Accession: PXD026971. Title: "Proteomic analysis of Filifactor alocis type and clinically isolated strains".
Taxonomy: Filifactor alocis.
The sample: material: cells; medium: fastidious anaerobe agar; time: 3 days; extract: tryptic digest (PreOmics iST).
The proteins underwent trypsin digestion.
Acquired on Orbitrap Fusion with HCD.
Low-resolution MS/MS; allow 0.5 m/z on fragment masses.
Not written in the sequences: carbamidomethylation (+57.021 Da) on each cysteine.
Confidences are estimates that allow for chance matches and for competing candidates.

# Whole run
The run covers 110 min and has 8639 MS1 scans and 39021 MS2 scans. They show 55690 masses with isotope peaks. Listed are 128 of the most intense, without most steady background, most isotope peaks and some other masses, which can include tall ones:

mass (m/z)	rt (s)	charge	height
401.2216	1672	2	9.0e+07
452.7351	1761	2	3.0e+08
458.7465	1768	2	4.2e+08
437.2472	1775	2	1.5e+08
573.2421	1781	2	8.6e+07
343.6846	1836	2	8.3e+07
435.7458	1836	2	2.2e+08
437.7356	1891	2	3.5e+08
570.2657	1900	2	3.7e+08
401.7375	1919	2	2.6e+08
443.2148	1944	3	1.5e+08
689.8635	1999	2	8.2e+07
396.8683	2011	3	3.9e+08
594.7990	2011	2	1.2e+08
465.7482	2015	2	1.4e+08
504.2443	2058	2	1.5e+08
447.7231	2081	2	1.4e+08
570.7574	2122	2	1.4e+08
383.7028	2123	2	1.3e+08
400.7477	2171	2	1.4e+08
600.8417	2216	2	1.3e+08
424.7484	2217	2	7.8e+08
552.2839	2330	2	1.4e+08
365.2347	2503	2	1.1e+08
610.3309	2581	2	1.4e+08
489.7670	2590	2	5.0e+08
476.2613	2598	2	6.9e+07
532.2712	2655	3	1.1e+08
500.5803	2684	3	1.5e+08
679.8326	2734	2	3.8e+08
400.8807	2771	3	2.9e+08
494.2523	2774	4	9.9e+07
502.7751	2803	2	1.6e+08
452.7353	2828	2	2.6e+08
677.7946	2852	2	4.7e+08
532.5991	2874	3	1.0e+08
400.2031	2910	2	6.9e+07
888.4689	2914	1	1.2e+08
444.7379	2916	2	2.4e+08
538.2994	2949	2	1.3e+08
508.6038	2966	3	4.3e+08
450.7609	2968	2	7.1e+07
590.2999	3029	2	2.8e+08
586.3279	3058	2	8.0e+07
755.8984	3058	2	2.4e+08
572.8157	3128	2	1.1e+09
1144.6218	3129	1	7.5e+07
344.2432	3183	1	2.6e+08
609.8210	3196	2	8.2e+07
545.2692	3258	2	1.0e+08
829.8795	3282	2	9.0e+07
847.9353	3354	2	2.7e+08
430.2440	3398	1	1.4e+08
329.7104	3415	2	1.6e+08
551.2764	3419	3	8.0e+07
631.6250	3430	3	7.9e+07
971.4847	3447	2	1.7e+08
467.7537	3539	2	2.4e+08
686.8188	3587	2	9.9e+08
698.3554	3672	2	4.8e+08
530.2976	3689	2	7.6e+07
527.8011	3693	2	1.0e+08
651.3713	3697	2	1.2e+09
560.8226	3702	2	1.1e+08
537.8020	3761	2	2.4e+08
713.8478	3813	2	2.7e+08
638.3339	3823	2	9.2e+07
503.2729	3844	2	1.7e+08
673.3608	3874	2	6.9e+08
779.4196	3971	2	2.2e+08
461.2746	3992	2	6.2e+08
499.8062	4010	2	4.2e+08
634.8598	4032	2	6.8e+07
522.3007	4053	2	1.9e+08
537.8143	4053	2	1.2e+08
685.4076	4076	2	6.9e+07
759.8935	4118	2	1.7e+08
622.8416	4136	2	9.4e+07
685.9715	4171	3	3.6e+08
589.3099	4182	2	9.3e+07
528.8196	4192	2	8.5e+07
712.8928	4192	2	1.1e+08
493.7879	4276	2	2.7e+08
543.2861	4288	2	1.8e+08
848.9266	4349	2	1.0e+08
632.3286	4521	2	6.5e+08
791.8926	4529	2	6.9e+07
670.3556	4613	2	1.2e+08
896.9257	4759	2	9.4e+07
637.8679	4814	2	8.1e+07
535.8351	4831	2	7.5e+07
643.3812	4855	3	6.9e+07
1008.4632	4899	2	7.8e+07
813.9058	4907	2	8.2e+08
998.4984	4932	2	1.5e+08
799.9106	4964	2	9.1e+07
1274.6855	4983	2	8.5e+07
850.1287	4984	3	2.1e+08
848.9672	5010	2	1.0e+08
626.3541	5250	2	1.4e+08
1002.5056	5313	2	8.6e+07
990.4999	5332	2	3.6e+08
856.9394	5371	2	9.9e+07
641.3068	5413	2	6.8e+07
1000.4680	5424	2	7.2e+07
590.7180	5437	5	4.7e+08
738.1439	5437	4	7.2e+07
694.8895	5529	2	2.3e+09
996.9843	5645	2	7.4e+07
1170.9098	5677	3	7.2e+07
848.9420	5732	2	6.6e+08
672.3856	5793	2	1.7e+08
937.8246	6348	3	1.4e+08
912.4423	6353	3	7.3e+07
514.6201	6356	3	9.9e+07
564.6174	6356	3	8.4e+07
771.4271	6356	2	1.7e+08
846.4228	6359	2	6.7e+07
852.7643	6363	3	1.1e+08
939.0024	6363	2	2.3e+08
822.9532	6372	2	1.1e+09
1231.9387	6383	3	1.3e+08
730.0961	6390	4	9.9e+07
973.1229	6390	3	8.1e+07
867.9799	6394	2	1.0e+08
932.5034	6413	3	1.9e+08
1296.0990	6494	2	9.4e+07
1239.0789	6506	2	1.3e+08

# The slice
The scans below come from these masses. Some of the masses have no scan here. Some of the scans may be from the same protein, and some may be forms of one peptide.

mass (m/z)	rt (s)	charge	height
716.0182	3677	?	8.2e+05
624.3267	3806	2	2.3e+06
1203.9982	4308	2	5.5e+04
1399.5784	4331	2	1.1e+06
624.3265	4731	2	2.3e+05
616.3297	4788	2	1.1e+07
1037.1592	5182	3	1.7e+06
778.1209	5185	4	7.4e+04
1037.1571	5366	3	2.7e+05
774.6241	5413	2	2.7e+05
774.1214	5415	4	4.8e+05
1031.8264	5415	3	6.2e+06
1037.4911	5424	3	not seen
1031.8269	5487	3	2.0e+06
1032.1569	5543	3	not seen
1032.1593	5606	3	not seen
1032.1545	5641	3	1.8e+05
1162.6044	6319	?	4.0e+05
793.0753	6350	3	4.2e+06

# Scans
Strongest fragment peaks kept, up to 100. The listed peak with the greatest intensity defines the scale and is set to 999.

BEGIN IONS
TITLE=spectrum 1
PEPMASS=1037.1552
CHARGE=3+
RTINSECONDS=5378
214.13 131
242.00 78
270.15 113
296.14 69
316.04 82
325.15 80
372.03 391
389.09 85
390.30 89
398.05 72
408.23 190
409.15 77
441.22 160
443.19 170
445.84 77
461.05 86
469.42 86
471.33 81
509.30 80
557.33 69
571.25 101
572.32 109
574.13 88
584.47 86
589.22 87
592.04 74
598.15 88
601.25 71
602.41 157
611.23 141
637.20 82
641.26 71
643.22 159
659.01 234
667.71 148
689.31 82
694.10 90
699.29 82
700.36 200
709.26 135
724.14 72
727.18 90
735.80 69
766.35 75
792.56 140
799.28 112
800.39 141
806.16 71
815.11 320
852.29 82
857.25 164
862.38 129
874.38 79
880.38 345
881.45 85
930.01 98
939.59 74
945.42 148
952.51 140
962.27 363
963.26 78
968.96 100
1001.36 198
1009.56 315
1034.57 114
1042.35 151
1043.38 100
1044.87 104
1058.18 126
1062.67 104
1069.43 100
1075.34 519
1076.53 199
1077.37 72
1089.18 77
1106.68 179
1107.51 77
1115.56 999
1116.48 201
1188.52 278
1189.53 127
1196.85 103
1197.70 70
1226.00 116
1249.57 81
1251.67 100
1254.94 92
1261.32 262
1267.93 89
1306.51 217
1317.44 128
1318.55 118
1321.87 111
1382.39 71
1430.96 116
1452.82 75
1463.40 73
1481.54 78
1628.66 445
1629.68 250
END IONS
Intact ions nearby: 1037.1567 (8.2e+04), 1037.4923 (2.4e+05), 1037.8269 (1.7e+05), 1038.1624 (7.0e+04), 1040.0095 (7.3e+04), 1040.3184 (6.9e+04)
Call: QLM(+15.99)AEAGYPDGQGFPTIELLYNTNEGHK
Conf.: confident, 99%
Peak annotations: 242.00 = b2, 372.03 = b3-17, 389.09 = b3, 589.22 = b5, 766.35 = y13(2+), 799.28 = y7, 815.11 = y14(2+), 852.29 = a8, 880.38 = b8, 881.45 = b8 13C, 952.51 = b18-18(2+), 962.27 = y8, 963.26 = y8 13C, 1009.56 = y18(2+), 1075.34 = y9, 1076.53 = y9 13C, 1115.56 = y20(2+), 1188.52 = y10, 1189.53 = y10 13C, 1196.85 = y21(2+), 1226.00 = y22(2+), 1261.32 = y23(2+), 1317.44 = y11 or b13-17, 1463.40 = b14-18, 1481.54 = b14, 1628.66 = y14, 1629.68 = y14 13C

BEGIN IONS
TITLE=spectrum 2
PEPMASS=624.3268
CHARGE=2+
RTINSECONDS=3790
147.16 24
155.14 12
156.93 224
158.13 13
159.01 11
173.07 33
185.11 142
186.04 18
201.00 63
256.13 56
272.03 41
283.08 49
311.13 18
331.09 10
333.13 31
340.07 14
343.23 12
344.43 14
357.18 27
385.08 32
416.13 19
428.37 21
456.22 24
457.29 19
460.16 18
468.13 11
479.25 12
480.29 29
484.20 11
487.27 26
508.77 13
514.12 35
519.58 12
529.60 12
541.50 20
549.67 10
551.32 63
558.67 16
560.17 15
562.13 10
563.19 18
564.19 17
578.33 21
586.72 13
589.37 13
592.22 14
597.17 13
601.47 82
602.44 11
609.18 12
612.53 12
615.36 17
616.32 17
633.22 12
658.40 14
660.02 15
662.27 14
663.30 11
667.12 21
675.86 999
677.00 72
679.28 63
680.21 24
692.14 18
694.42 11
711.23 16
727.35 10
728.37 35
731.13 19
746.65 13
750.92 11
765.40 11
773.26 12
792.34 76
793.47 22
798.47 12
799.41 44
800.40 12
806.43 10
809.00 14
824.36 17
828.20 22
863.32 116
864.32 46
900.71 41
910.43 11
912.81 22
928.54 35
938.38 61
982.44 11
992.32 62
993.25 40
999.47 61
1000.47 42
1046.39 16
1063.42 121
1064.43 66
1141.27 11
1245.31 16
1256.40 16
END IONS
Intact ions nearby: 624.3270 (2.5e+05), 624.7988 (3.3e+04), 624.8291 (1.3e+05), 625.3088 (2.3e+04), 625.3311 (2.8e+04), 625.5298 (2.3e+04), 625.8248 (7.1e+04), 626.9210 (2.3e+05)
Call: AIAEAIQAM(+15.99)WK
Conf.: confident, 99%
Peak annotations: 147.16 = y1, 156.93 = a2, 185.11 = b2, 256.13 = b3, 333.13 = y2, 357.18 = a4, 385.08 = b4, 456.22 = b5, 480.29 = y3, 792.34 = y6, 793.47 = y6 13C, 863.32 = y7, 864.32 = y7 13C, 992.32 = y8, 993.25 = y8 13C, 1063.42 = y9, 1064.43 = y9 13C

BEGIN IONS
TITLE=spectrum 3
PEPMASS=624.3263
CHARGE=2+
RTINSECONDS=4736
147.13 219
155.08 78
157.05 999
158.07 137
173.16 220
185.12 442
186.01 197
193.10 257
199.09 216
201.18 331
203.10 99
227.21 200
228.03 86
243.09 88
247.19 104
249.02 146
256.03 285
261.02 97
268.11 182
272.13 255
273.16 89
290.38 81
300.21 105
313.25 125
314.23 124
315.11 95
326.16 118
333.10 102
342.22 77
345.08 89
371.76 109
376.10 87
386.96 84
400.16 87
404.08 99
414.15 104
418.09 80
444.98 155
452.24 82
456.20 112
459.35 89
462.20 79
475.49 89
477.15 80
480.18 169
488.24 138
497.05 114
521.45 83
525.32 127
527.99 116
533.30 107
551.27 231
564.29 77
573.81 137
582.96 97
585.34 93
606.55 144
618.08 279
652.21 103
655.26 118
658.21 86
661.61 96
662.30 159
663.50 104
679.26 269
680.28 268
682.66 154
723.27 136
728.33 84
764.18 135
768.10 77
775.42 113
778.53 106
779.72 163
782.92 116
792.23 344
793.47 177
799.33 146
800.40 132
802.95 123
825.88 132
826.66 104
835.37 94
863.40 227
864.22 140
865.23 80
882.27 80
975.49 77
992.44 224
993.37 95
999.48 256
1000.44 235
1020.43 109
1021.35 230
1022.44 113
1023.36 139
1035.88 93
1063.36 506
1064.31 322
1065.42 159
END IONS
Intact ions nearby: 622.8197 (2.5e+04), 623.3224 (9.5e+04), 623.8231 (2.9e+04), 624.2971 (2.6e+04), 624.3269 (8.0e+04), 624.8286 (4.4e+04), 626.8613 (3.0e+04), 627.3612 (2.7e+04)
The same precursor as scan 2, but 16 min later. The peaks in common include scan 2's b5, y1, y2, y3, y6, y7, y8 and y9.
Call: AIAEAIQAM(+15.99)WK
Conf.: confident, 99%
Peak annotations: 147.13 = y1, 157.05 = a2, 185.12 = b2, 256.03 = b3, 333.10 = y2, 456.20 = b5, 462.20 = y3-18, 480.18 = y3, 551.27 = y4 or b6-18, 679.26 = y5, 792.23 = y6, 863.40 = y7, 864.22 = y7 13C, 975.49 = y8-17, 992.44 = y8, 993.37 = y8 13C, 1063.36 = y9, 1064.31 = y9 13C

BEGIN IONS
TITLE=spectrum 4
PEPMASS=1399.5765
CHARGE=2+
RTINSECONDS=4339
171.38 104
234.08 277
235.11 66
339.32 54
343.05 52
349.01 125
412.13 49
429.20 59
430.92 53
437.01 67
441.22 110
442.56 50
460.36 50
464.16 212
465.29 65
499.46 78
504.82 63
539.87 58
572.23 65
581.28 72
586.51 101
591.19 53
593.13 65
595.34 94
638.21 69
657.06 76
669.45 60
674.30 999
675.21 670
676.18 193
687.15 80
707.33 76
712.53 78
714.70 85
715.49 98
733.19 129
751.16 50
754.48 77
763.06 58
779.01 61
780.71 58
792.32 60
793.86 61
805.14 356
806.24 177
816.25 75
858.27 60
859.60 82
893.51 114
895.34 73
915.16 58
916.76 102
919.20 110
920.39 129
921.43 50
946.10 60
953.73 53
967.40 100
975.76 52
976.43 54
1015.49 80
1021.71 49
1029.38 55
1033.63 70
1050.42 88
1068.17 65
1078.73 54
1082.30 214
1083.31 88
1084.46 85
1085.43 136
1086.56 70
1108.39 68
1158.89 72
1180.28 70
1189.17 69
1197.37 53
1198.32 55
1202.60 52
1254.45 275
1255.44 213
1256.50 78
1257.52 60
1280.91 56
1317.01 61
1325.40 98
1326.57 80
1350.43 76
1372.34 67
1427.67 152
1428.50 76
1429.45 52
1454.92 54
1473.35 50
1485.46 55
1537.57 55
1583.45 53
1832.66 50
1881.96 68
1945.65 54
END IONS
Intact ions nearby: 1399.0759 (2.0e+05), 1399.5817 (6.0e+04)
Call: GVSM(+15.99)SDGTTDFQETAGDYNMPIDDSK isolated at M+1
Conf.: possible, 50%
Alternative assignments: GVSM(+15.99)SDGTTDFQETAGDYN(+0.98)MPIDDSK [unlikely, 35%]
Peak annotations, assuming the first: 234.08 = y2, 349.01 = y3, 464.16 = y4, 465.29 = y4 13C, 593.13 = b6, 674.30 = y6, 733.19 = b8-18, 751.16 = b8, 805.14 = y7, 806.24 = y7 13C, 919.20 = y8, 967.40 = b10, 1082.30 = y9, 1083.31 = y9 13C, 1180.28 = y10-17, 1197.37 = y10, 1254.45 = y11, 1255.44 = y11 13C, 1325.40 = y12, 1326.57 = y12 13C, 1537.57 = y14-18, 1583.45 = b16-17, 1945.65 = y17

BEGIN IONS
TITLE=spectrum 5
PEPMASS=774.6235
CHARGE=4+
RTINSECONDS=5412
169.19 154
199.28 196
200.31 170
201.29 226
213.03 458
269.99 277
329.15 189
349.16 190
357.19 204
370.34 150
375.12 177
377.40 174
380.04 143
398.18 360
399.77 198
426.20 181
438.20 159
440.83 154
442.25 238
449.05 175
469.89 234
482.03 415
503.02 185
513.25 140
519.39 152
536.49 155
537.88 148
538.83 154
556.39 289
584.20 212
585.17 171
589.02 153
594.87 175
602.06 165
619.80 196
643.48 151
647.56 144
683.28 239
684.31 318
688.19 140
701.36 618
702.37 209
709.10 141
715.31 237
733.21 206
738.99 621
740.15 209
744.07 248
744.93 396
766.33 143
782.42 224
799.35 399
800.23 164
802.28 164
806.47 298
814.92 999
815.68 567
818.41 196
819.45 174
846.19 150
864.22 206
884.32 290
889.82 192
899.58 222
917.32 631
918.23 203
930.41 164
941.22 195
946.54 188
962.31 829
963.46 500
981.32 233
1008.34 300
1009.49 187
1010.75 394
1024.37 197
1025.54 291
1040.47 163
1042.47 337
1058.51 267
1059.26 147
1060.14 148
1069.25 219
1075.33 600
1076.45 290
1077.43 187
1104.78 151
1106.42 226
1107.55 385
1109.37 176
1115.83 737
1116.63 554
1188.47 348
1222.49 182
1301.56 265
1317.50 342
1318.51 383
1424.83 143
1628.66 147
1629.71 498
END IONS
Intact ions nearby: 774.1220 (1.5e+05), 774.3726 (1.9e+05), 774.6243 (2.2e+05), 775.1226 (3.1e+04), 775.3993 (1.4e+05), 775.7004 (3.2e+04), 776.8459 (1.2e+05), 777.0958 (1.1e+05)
Call: QLMAEAGYPDGQGFPTIELLYNTNEGHK isolated at M+2
Conf.: confident, 99%
Peak annotations: 426.20 = b4-18, 584.20 = y5, 594.87 = y10(2+), 683.28 = b7-18, 701.36 = b7, 702.37 = b7 13C, 733.21 = b14(2+), 766.33 = y13(2+), 799.35 = y7, 800.23 = y7 13C, 814.92 = y14(2+), 864.22 = b8, 884.32 = y24(3+), 917.32 = y16(2+), 962.31 = y8, 963.46 = y8 13C, 1075.33 = y9, 1115.83 = y20(2+), 1188.47 = y10, 1317.50 = y11, 1318.51 = b13, 1628.66 = y14

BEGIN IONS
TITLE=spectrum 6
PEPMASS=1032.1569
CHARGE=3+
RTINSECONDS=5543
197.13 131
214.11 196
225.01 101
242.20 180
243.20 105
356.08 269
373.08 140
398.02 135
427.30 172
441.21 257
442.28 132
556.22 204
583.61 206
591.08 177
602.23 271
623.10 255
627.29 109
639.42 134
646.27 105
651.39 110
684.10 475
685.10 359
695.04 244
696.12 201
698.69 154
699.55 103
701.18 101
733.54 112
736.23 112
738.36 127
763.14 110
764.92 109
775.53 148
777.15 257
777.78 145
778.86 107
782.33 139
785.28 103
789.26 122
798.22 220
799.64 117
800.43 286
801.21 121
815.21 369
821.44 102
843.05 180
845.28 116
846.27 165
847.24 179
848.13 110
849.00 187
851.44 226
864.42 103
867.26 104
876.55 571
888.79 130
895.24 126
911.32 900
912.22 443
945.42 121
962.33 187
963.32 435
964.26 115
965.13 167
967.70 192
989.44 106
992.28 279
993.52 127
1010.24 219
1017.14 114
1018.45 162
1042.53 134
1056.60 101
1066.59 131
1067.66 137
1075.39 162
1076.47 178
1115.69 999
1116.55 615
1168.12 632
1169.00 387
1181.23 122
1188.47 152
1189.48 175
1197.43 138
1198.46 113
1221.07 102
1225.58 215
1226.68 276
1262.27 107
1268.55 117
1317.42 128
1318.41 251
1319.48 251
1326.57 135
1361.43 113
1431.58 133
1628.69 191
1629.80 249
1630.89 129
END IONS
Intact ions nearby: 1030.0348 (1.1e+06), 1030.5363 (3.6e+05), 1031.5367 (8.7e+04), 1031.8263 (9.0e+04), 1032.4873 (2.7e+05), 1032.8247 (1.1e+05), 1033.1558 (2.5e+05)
Compared with scan 1, the neutral mass is about 14.99 Da lighter. Recurring here: that scan's b2, y14(2+) and y20(2+).
Call: QLMAEAGYPDGQGFPTIELLYN(+0.98)TNEGHK
Conf.: probable, 85%
Alternative assignments: QLMAEAGYPDGQGFPTIELLYNTN(+0.98)EGHK [unlikely, 5%]
Peak annotations, assuming the first: 214.11 = a2, 225.01 = b2-17, 242.20 = b2, 356.08 = b3-17, 373.08 = b3, 556.22 = b5-17, 684.10 = b7-17, 701.18 = b7, 733.54 = b14(2+), 782.33 = y7-18 or b15(2+), 800.43 = y7, 815.21 = y14(2+), 846.27 = b8-18, 847.24 = b8-17, 848.13 = b8-17 13C, 864.42 = b8, 888.79 = y15(2+) or b17(2+), 963.32 = y8, 964.26 = y8 13C, 1010.24 = y18(2+) or b19(2+), 1066.59 = b20(2+), 1067.66 = y19(2+), 1076.47 = y9 or b10, 1115.69 = y20(2+), 1189.48 = y10, 1197.43 = y21(2+), 1318.41 = b13 or y11, 1361.43 = y25(2+), 1431.58 = y12, 1629.80 = y14, 1630.89 = y14 13C

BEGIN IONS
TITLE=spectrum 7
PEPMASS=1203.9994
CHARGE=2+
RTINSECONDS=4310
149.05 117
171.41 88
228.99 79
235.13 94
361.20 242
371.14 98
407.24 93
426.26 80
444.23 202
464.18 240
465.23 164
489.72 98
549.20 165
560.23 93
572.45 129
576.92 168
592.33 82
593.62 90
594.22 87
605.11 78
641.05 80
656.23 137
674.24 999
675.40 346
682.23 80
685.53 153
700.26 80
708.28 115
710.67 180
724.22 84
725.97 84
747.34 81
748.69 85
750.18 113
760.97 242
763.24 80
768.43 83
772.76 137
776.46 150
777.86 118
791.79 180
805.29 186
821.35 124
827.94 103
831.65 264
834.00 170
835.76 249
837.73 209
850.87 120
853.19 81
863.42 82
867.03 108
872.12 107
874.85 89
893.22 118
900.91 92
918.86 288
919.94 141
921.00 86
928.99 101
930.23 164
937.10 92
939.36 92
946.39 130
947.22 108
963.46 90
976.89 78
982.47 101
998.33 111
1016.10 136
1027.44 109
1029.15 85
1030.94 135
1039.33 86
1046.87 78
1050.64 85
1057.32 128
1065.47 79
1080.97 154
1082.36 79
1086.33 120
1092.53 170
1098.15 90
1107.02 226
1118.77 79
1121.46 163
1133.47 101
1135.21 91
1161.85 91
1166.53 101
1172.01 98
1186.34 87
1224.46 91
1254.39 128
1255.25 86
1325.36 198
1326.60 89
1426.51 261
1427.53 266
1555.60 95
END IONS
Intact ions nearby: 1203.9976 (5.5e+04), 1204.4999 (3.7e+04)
Call: SDGTTDFQETAGDYNMPIDDSK
Conf.: confident, 99%
Peak annotations: 361.20 = b4, 464.18 = y4, 549.20 = a6, 576.92 = b6 or y5, 656.23 = y6-18, 674.24 = y6, 675.40 = y6 13C, 724.22 = b7, 805.29 = y7, 1254.39 = y11, 1255.25 = y11 13C, 1325.36 = b13 or y12, 1426.51 = y13, 1427.53 = y13 13C, 1555.60 = y14

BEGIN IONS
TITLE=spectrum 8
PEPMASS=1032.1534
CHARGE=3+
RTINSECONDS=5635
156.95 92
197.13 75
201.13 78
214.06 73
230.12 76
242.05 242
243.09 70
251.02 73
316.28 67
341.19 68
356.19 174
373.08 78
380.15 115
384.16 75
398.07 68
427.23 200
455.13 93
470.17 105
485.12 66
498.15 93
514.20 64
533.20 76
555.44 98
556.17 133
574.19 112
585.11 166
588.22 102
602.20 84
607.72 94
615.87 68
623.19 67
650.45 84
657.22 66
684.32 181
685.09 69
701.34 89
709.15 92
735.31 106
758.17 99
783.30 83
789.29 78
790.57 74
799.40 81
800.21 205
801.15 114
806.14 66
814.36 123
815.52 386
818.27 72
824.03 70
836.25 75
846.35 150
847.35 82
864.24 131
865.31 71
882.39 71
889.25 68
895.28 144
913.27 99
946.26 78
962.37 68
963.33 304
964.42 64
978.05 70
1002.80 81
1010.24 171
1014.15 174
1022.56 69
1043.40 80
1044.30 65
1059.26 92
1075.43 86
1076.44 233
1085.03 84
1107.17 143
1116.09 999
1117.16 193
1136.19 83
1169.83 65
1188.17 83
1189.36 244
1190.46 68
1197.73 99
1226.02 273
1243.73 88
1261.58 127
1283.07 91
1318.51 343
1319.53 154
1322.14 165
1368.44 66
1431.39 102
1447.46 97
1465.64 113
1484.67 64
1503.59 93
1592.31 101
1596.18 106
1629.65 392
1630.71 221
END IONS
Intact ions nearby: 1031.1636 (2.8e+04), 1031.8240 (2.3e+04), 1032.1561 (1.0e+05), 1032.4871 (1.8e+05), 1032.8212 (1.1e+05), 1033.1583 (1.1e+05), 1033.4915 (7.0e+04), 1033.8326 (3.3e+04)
The same precursor as scan 6, but 2 min later. A modification may sit on another residue here, which would move the fragments between the two sites. The peaks in common include scan 6's b8, y7, y8, y10, y14, y14(2+), y20(2+) and y21(2+).
Call: QLMAEAGYPDGQGFPTIELLYNTN(+0.98)EGHK
Conf.: likely, 80%
Alternative assignments: QLMAEAGYPDGQGFPTIELLYN(+0.98)TNEGHK [unlikely, 15%]
Peak annotations, assuming the first: 214.06 = a2, 242.05 = b2, 341.19 = y3, 373.08 = b3, 470.17 = y4, 556.17 = b5-17, 585.11 = y5, 701.34 = b7, 800.21 = y7, 801.15 = y7 13C, 815.52 = y14(2+), 836.25 = a8, 846.35 = b8-18, 847.35 = b8-18 13C, 864.24 = b8, 865.31 = b8 13C, 946.26 = y8-17, 963.33 = y8, 964.42 = y8 13C, 1010.24 = y18(2+) or b19(2+), 1076.44 = y9, 1116.09 = y20(2+), 1189.36 = y10, 1190.46 = y10 13C, 1197.73 = y21(2+), 1226.02 = y22(2+), 1261.58 = y23(2+) or b12, 1318.51 = y11 or b13, 1368.44 = b25-18(2+), 1465.64 = b27-18(2+) or b14, 1629.65 = y14, 1630.71 = y14 13C

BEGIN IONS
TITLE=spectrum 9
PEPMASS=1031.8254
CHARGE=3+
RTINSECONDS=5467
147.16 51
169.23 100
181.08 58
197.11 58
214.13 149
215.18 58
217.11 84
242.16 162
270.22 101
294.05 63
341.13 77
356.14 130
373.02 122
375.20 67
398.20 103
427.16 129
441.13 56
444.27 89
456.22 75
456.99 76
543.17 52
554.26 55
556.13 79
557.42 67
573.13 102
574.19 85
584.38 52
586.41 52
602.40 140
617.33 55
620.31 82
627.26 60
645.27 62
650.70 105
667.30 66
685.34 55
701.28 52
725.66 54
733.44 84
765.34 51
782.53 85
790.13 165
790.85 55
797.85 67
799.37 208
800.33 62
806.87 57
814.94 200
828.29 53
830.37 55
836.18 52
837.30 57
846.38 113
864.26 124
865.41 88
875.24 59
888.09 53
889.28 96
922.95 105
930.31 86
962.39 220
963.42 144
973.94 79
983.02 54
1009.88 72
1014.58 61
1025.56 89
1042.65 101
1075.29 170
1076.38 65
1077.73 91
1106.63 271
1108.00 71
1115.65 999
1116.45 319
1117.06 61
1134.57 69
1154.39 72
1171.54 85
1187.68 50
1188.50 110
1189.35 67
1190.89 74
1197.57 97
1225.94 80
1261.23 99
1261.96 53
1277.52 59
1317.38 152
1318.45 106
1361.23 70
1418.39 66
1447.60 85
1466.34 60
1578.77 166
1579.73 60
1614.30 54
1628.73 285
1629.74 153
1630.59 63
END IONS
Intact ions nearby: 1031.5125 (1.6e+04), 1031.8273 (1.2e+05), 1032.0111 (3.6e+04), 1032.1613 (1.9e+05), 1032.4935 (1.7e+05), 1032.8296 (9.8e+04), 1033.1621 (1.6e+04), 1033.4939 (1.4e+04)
Against scan 6, this peptide measures about 0.99 Da lighter. The peaks in common include scan 6's b3, b7, b8, b14(2+), y14(2+), y20(2+), y21(2+) and y25(2+).
Call: QLMAEAGYPDGQGFPTIELLYNTNEGHK
Conf.: confident, 99%
Peak annotations: 147.16 = y1, 214.13 = a2, 242.16 = b2, 341.13 = y3, 356.14 = b3-17, 373.02 = b3, 427.16 = b4-17, 444.27 = b4, 556.13 = b5-17, 573.13 = b5, 627.26 = b6-17, 685.34 = y6, 701.28 = b7, 733.44 = b14(2+), 799.37 = y7, 800.33 = y7 13C, 814.94 = y14(2+), 846.38 = b8-18, 864.26 = b8, 865.41 = b8 13C, 889.28 = b17(2+), 962.39 = y8, 963.42 = y8 13C, 1075.29 = y9, 1106.63 = y20-18(2+), 1115.65 = y20(2+), 1171.54 = y10-17, 1188.50 = y10, 1189.35 = y10 13C, 1197.57 = y21(2+), 1225.94 = y22(2+), 1261.23 = y23(2+), 1317.38 = y11, 1361.23 = y25(2+), 1447.60 = b14-18, 1628.73 = y14, 1629.74 = y14 13C

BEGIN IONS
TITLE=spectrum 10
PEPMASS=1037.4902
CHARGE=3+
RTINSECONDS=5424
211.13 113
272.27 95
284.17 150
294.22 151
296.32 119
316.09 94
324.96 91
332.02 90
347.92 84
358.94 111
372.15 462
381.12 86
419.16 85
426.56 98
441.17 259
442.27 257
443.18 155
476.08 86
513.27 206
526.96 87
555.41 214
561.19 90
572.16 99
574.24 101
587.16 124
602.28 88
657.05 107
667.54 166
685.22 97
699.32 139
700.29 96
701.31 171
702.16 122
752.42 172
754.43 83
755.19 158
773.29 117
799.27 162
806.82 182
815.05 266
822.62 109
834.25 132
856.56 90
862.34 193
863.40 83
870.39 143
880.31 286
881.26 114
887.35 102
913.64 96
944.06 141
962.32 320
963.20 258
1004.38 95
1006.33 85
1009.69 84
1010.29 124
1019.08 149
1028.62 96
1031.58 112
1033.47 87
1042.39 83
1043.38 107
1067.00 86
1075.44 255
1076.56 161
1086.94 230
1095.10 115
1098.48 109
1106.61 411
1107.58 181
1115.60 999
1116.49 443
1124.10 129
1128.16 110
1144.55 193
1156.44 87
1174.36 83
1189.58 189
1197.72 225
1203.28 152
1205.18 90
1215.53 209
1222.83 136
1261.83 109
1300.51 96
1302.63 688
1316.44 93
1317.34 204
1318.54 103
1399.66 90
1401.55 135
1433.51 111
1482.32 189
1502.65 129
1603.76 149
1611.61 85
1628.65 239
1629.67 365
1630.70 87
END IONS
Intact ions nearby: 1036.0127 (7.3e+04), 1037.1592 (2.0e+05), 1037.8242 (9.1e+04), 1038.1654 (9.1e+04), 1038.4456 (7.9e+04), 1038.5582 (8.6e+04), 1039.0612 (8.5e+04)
Call: QLM(+15.99)AEAGYPDGQGFPTIELLYNTNEGHK isolated at M+1
Conf.: likely, 65%
Alternative assignments: QLM(+15.99)AEAGYPDGQGFPTIELLYN(+0.98)TNEGHK [unlikely, 15%]
Peak annotations, assuming the first: 284.17 = y2, 372.15 = b3-17, 561.19 = a5, 572.16 = b5-17, 685.22 = y6, 799.27 = y7, 815.05 = y14(2+), 880.31 = b8, 881.26 = b8 13C, 962.32 = y8, 1009.69 = y18(2+), 1067.00 = y19(2+), 1075.44 = y9, 1076.56 = y9 13C, 1106.61 = y20-18(2+), 1115.60 = y20(2+), 1156.44 = b21(2+), 1300.51 = y11-17, 1316.44 = b13-18, 1482.32 = b27(2+) or y27-18(2+), 1628.65 = y14

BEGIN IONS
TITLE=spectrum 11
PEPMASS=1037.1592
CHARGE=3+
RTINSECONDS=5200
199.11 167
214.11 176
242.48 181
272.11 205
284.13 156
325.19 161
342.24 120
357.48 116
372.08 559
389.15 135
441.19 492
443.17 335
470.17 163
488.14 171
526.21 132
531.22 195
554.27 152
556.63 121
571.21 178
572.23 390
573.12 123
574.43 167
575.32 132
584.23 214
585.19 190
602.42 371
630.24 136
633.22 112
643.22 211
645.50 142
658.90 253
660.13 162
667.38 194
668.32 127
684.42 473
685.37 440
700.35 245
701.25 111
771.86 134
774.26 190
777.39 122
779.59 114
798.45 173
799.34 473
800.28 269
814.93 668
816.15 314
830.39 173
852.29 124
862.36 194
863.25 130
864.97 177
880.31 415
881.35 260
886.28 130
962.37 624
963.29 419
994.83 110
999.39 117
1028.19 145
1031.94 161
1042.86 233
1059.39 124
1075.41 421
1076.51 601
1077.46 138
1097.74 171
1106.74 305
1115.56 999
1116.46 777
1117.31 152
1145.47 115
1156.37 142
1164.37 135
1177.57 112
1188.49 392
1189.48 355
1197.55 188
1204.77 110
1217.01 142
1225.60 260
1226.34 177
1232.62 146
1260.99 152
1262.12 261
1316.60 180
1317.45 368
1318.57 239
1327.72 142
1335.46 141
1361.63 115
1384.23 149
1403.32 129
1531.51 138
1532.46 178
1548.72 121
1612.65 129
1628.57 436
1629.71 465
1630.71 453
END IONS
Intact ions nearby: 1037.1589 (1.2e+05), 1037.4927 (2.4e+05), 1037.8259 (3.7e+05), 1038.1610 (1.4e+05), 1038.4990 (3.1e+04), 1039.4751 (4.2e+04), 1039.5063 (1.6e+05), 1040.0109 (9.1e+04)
Same precursor as scan 1, but 3 min earlier. Recurring here: that scan's y7, y8, y9, y10, y14(2+), y20(2+), y22(2+) and y23(2+).
Call: QLM(+15.99)AEAGYPDGQGFPTIELLYNTNEGHK
Conf.: confident, 99%
Peak annotations: 214.11 = a2, 284.13 = y2, 372.08 = b3-17, 389.15 = b3, 470.17 = y4, 571.21 = b5-18, 584.23 = y5, 643.22 = b6-17, 799.34 = y7, 800.28 = y7 13C, 814.93 = y14(2+), 852.29 = a8, 862.36 = b8-18, 880.31 = b8, 881.35 = b8 13C, 962.37 = y8, 963.29 = y8 13C, 1075.41 = y9, 1115.56 = y20(2+), 1188.49 = y10, 1189.48 = y10 13C, 1225.60 = y22(2+), 1260.99 = y23(2+), 1317.45 = y11 or b13-17

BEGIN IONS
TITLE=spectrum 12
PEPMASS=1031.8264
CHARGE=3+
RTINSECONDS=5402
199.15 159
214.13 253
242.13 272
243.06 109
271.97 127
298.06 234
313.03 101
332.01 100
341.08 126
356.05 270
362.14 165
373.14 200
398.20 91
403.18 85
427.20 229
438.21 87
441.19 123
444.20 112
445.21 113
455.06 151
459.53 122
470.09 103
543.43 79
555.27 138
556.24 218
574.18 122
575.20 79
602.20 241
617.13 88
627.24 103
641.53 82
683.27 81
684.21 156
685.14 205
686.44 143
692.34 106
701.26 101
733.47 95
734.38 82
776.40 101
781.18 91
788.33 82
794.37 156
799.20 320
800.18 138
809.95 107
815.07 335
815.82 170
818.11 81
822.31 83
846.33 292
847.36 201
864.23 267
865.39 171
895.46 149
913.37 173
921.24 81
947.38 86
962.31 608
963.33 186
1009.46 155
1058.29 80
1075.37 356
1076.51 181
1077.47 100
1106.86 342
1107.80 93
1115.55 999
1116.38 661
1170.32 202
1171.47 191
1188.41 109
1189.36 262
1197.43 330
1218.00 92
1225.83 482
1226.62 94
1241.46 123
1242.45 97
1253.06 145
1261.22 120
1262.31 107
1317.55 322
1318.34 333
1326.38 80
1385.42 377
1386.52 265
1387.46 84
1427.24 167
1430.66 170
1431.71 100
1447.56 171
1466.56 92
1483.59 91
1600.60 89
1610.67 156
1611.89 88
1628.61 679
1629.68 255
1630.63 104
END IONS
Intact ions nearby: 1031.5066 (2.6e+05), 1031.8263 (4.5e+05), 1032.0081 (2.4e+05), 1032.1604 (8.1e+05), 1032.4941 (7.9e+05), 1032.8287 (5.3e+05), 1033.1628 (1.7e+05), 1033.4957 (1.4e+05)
Same precursor as scan 9. Shared peaks include that scan's y10, y11, y14, y14(2+), y20(2+), y21(2+), y22(2+) and y23(2+).
Call: QLMAEAGYPDGQGFPTIELLYNTNEGHK
Conf.: confident, 99%
Peak annotations: 242.13 = b2, 341.08 = y3, 356.05 = b3-17, 373.14 = b3, 444.20 = b4, 470.09 = y4, 543.43 = y14(3+), 685.14 = y6, 701.26 = b7, 733.47 = b14(2+), 781.18 = y7-18, 799.20 = y7, 800.18 = y7 13C, 815.07 = y14(2+), 864.23 = b8, 865.39 = b8 13C, 962.31 = y8, 963.33 = y8 13C, 1009.46 = y18(2+), 1075.37 = y9, 1076.51 = y9 13C, 1115.55 = y20(2+), 1188.41 = y10, 1197.43 = y21(2+), 1225.83 = y22(2+), 1261.22 = y23(2+), 1317.55 = y11, 1318.34 = b13, 1430.66 = y12, 1431.71 = y12 13C, 1483.59 = y27(2+), 1628.61 = y14, 1629.68 = y14 13C

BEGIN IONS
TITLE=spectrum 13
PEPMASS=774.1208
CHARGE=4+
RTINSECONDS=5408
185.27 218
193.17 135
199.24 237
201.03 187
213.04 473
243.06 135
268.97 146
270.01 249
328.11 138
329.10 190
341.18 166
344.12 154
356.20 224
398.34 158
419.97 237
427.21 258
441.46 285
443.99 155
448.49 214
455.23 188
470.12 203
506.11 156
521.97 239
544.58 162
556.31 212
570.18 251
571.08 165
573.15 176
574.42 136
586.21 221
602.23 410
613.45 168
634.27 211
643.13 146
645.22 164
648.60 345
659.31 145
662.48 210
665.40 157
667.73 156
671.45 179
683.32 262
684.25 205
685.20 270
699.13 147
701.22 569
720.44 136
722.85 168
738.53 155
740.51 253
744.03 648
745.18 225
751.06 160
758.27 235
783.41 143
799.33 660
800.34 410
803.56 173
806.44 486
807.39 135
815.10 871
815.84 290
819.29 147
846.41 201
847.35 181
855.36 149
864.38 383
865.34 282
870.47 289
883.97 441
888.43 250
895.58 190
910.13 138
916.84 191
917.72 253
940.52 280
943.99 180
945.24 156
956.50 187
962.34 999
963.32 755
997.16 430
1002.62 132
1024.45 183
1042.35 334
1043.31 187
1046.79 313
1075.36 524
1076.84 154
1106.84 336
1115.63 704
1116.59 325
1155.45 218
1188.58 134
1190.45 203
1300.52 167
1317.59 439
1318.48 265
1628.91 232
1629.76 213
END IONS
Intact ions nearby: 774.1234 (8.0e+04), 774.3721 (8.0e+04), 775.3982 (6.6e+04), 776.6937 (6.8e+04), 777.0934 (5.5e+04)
The same neutral mass as scan 9, in a different charge state. Recurring here: that scan's y7, y8, y9, y10, y11, y14, y14(2+) and y20(2+).
Call: QLMAEAGYPDGQGFPTIELLYNTNEGHK
Conf.: confident, 99%
Peak annotations: 341.18 = y3, 470.12 = y4, 573.15 = b5, 659.31 = y11(2+), 685.20 = y6, 701.22 = b7, 744.03 = y20(3+), 799.33 = y7, 800.34 = y7 13C, 815.10 = y14(2+), 864.38 = b8, 888.43 = y15(2+), 916.84 = y16(2+), 962.34 = y8, 963.32 = y8 13C, 1075.36 = y9, 1115.63 = y20(2+), 1188.58 = y10, 1300.52 = b13-18 or y11-17, 1317.59 = y11, 1628.91 = y14, 1629.76 = y14 13C

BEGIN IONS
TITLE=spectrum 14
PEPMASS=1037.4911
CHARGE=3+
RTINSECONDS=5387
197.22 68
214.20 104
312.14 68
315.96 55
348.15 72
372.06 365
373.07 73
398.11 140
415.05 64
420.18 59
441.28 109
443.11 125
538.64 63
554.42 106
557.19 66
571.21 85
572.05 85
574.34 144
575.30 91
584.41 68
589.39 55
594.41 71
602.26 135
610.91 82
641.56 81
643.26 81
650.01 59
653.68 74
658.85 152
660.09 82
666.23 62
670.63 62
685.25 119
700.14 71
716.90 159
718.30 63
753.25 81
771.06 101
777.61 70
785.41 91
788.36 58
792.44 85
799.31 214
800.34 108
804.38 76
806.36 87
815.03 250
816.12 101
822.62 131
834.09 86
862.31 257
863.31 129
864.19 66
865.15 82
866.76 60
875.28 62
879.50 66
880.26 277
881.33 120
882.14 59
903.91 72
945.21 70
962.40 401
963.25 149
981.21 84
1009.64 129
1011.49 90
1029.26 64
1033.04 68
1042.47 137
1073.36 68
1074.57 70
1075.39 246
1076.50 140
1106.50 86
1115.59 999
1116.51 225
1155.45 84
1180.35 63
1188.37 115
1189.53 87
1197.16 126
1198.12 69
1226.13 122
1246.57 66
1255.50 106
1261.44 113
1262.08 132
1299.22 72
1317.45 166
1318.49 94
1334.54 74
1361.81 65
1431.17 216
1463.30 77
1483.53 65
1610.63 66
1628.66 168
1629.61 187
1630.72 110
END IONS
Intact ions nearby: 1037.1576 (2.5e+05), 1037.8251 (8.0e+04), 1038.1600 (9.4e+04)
Call: QLM(+15.99)AEAGYPDGQGFPTIELLYNTNEGHK isolated at M+1
Conf.: probable, 85%
Peak annotations: 372.06 = b3-17, 373.07 = b3-17 13C, 443.11 = b4-17, 571.21 = b5-18, 643.26 = b6-17, 685.25 = y6, 700.14 = b7-17, 799.31 = y7, 800.34 = y7 13C, 815.03 = y14(2+), 862.31 = b8-18, 863.31 = b8-18 13C, 879.50 = y15-18(2+), 880.26 = b8, 881.33 = b8 13C, 945.21 = y8-17, 962.40 = y8, 963.25 = y8 13C, 981.21 = y17(2+), 1009.64 = y18(2+), 1075.39 = y9, 1076.50 = y9 13C, 1106.50 = y20-18(2+), 1115.59 = y20(2+), 1188.37 = y10, 1189.53 = y10 13C, 1197.16 = y21(2+), 1261.44 = y23(2+), 1317.45 = y11, 1318.49 = y11 13C, 1334.54 = b13, 1628.66 = y14, 1629.61 = y14 13C

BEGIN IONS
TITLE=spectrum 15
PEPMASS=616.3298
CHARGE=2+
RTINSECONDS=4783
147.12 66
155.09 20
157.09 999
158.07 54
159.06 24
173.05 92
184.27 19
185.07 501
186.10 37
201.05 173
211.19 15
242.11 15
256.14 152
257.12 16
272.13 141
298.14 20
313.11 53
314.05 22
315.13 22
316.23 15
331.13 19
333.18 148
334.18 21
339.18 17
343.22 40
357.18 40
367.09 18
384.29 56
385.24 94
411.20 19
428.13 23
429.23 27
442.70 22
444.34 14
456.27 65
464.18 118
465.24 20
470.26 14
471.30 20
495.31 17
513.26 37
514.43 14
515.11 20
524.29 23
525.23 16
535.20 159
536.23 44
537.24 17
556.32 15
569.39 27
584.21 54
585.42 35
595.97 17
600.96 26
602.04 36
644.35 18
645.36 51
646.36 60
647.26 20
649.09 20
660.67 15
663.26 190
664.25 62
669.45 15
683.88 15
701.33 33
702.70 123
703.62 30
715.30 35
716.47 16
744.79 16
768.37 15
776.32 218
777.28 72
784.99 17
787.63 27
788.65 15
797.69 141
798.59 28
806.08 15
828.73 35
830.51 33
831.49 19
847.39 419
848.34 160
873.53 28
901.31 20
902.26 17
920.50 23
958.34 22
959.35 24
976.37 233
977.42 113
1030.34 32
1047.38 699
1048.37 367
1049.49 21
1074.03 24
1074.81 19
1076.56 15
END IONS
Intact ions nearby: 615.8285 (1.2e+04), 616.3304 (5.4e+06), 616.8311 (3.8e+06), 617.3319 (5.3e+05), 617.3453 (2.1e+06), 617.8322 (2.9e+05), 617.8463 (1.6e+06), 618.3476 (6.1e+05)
Compared with scan 3, this peptide measures about 15.99 Da lighter. Shared peaks include scan 3's b2, b3, b5, y1 and y2. Moved by the same mass: that scan's y3 to 464.18, y5 to 663.26, y6 to 776.32, y7 to 847.39, y8 to 976.37.
Call: AIAEAIQAMWK
Conf.: confident, 99%
Peak annotations: 147.12 = y1, 157.09 = a2, 185.07 = b2, 256.14 = b3, 315.13 = y2-18, 333.18 = y2, 357.18 = a4, 385.24 = b4, 456.27 = b5, 464.18 = y3, 465.24 = y3 13C, 524.29 = y9(2+), 535.20 = y4, 536.23 = y4 13C, 569.39 = b6, 663.26 = y5, 664.25 = y5 13C, 776.32 = y6, 777.28 = y6 13C, 847.39 = y7, 848.34 = y7 13C, 958.34 = y8-18, 959.35 = y8-17, 976.37 = y8, 977.42 = y8 13C, 1047.38 = y9, 1048.37 = y9 13C

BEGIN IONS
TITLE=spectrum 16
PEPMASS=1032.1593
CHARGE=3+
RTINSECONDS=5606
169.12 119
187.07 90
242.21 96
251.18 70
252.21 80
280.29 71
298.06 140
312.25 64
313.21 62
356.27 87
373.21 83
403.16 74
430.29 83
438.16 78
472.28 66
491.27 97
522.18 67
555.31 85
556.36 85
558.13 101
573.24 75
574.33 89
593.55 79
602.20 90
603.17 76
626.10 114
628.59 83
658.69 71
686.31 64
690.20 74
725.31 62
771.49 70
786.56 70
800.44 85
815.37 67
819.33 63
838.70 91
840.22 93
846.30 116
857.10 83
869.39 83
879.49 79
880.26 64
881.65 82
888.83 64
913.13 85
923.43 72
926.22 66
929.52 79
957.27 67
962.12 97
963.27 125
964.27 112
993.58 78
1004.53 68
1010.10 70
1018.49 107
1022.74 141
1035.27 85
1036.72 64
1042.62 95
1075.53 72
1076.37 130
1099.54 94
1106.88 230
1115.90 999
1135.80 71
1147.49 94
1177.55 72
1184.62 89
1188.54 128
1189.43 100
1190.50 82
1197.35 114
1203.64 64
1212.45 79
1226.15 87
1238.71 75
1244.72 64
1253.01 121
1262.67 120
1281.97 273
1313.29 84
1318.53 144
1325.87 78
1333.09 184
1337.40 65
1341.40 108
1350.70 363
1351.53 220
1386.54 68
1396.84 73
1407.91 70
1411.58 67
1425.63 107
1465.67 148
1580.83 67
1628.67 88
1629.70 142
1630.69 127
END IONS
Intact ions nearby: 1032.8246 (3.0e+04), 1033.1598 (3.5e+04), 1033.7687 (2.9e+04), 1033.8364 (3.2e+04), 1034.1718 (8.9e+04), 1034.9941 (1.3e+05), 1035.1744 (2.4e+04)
The same precursor as scan 6. A modification may sit on another residue here, which would move the fragments between the two sites. The peaks in common include that scan's b2, b3, y8, y14, y14(2+), y20(2+) and y21(2+).
Call: QLMAEAGYPDGQGFPTIELLYNTN(+0.98)EGHK
Conf.: likely, 80%
Alternative assignments: QLMAEAGYPDGQGFPTIELLYN(+0.98)TNEGHK [unlikely, 10%]
Peak annotations, assuming the first: 242.21 = b2, 373.21 = b3, 573.24 = b5, 686.31 = y6, 815.37 = y14(2+), 846.30 = b8-18, 963.27 = y8, 1076.37 = y9 or b10, 1115.90 = y20(2+), 1188.54 = y21-18(2+), 1197.35 = y21(2+), 1226.15 = y22(2+), 1313.29 = b24(2+), 1318.53 = y11 or b13, 1465.67 = b27-18(2+) or b14, 1629.70 = y14, 1630.69 = y14 13C

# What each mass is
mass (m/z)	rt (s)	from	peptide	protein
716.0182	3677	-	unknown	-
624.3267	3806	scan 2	AIAEAIQAM(+15.99)WK	ABC transporter, substrate-binding protein, family 5 (D6GQ29)
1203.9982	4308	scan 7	SDGTTDFQETAGDYNMPIDDSK	ABC transporter, substrate-binding protein, family 5 (D6GQ29)
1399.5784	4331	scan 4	GVSM(+15.99)SDGTTDFQETAGDYNMPIDDSK isolated at M+1 (modification uncertain)	ABC transporter, substrate-binding protein, family 5 (D6GQ29)
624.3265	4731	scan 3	AIAEAIQAM(+15.99)WK	ABC transporter, substrate-binding protein, family 5 (D6GQ29)
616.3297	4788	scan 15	AIAEAIQAMWK	ABC transporter, substrate-binding protein, family 5 (D6GQ29)
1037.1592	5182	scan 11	QLM(+15.99)AEAGYPDGQGFPTIELLYNTNEGHK	ABC transporter, substrate-binding protein, family 5 (D6GQ29)
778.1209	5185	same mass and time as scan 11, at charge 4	QLM(+15.99)AEAGYPDGQGFPTIELLYNTNEGHK	ABC transporter, substrate-binding protein, family 5 (D6GQ29)
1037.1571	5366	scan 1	QLM(+15.99)AEAGYPDGQGFPTIELLYNTNEGHK	ABC transporter, substrate-binding protein, family 5 (D6GQ29)
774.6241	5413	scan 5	QLMAEAGYPDGQGFPTIELLYNTNEGHK isolated at M+2	ABC transporter, substrate-binding protein, family 5 (D6GQ29)
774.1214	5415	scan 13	QLMAEAGYPDGQGFPTIELLYNTNEGHK	ABC transporter, substrate-binding protein, family 5 (D6GQ29)
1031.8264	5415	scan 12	QLMAEAGYPDGQGFPTIELLYNTNEGHK	ABC transporter, substrate-binding protein, family 5 (D6GQ29)
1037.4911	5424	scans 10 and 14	QLM(+15.99)AEAGYPDGQGFPTIELLYNTNEGHK isolated at M+1	ABC transporter, substrate-binding protein, family 5 (D6GQ29)
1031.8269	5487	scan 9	QLMAEAGYPDGQGFPTIELLYNTNEGHK	ABC transporter, substrate-binding protein, family 5 (D6GQ29)
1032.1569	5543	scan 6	QLMAEAGYPDGQGFPTIELLYN(+0.98)TNEGHK (site uncertain)	ABC transporter, substrate-binding protein, family 5 (D6GQ29)
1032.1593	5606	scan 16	QLMAEAGYPDGQGFPTIELLYNTN(+0.98)EGHK (site uncertain)	ABC transporter, substrate-binding protein, family 5 (D6GQ29)
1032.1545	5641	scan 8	QLMAEAGYPDGQGFPTIELLYNTN(+0.98)EGHK (site uncertain)	ABC transporter, substrate-binding protein, family 5 (D6GQ29)
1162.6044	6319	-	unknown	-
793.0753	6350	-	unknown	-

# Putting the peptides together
- Scans 1, 2, 3, 4, 5, 6, 7, 8, 9, 11, 12, 13, 14, 15 and 16: 4 peptides of ABC transporter, substrate-binding protein, family 5 (HMPREF0389_00804, D6GQ29). These scans cover residues 343-368 and 374-412 of its 543 residues. Scan 10 may belong here too.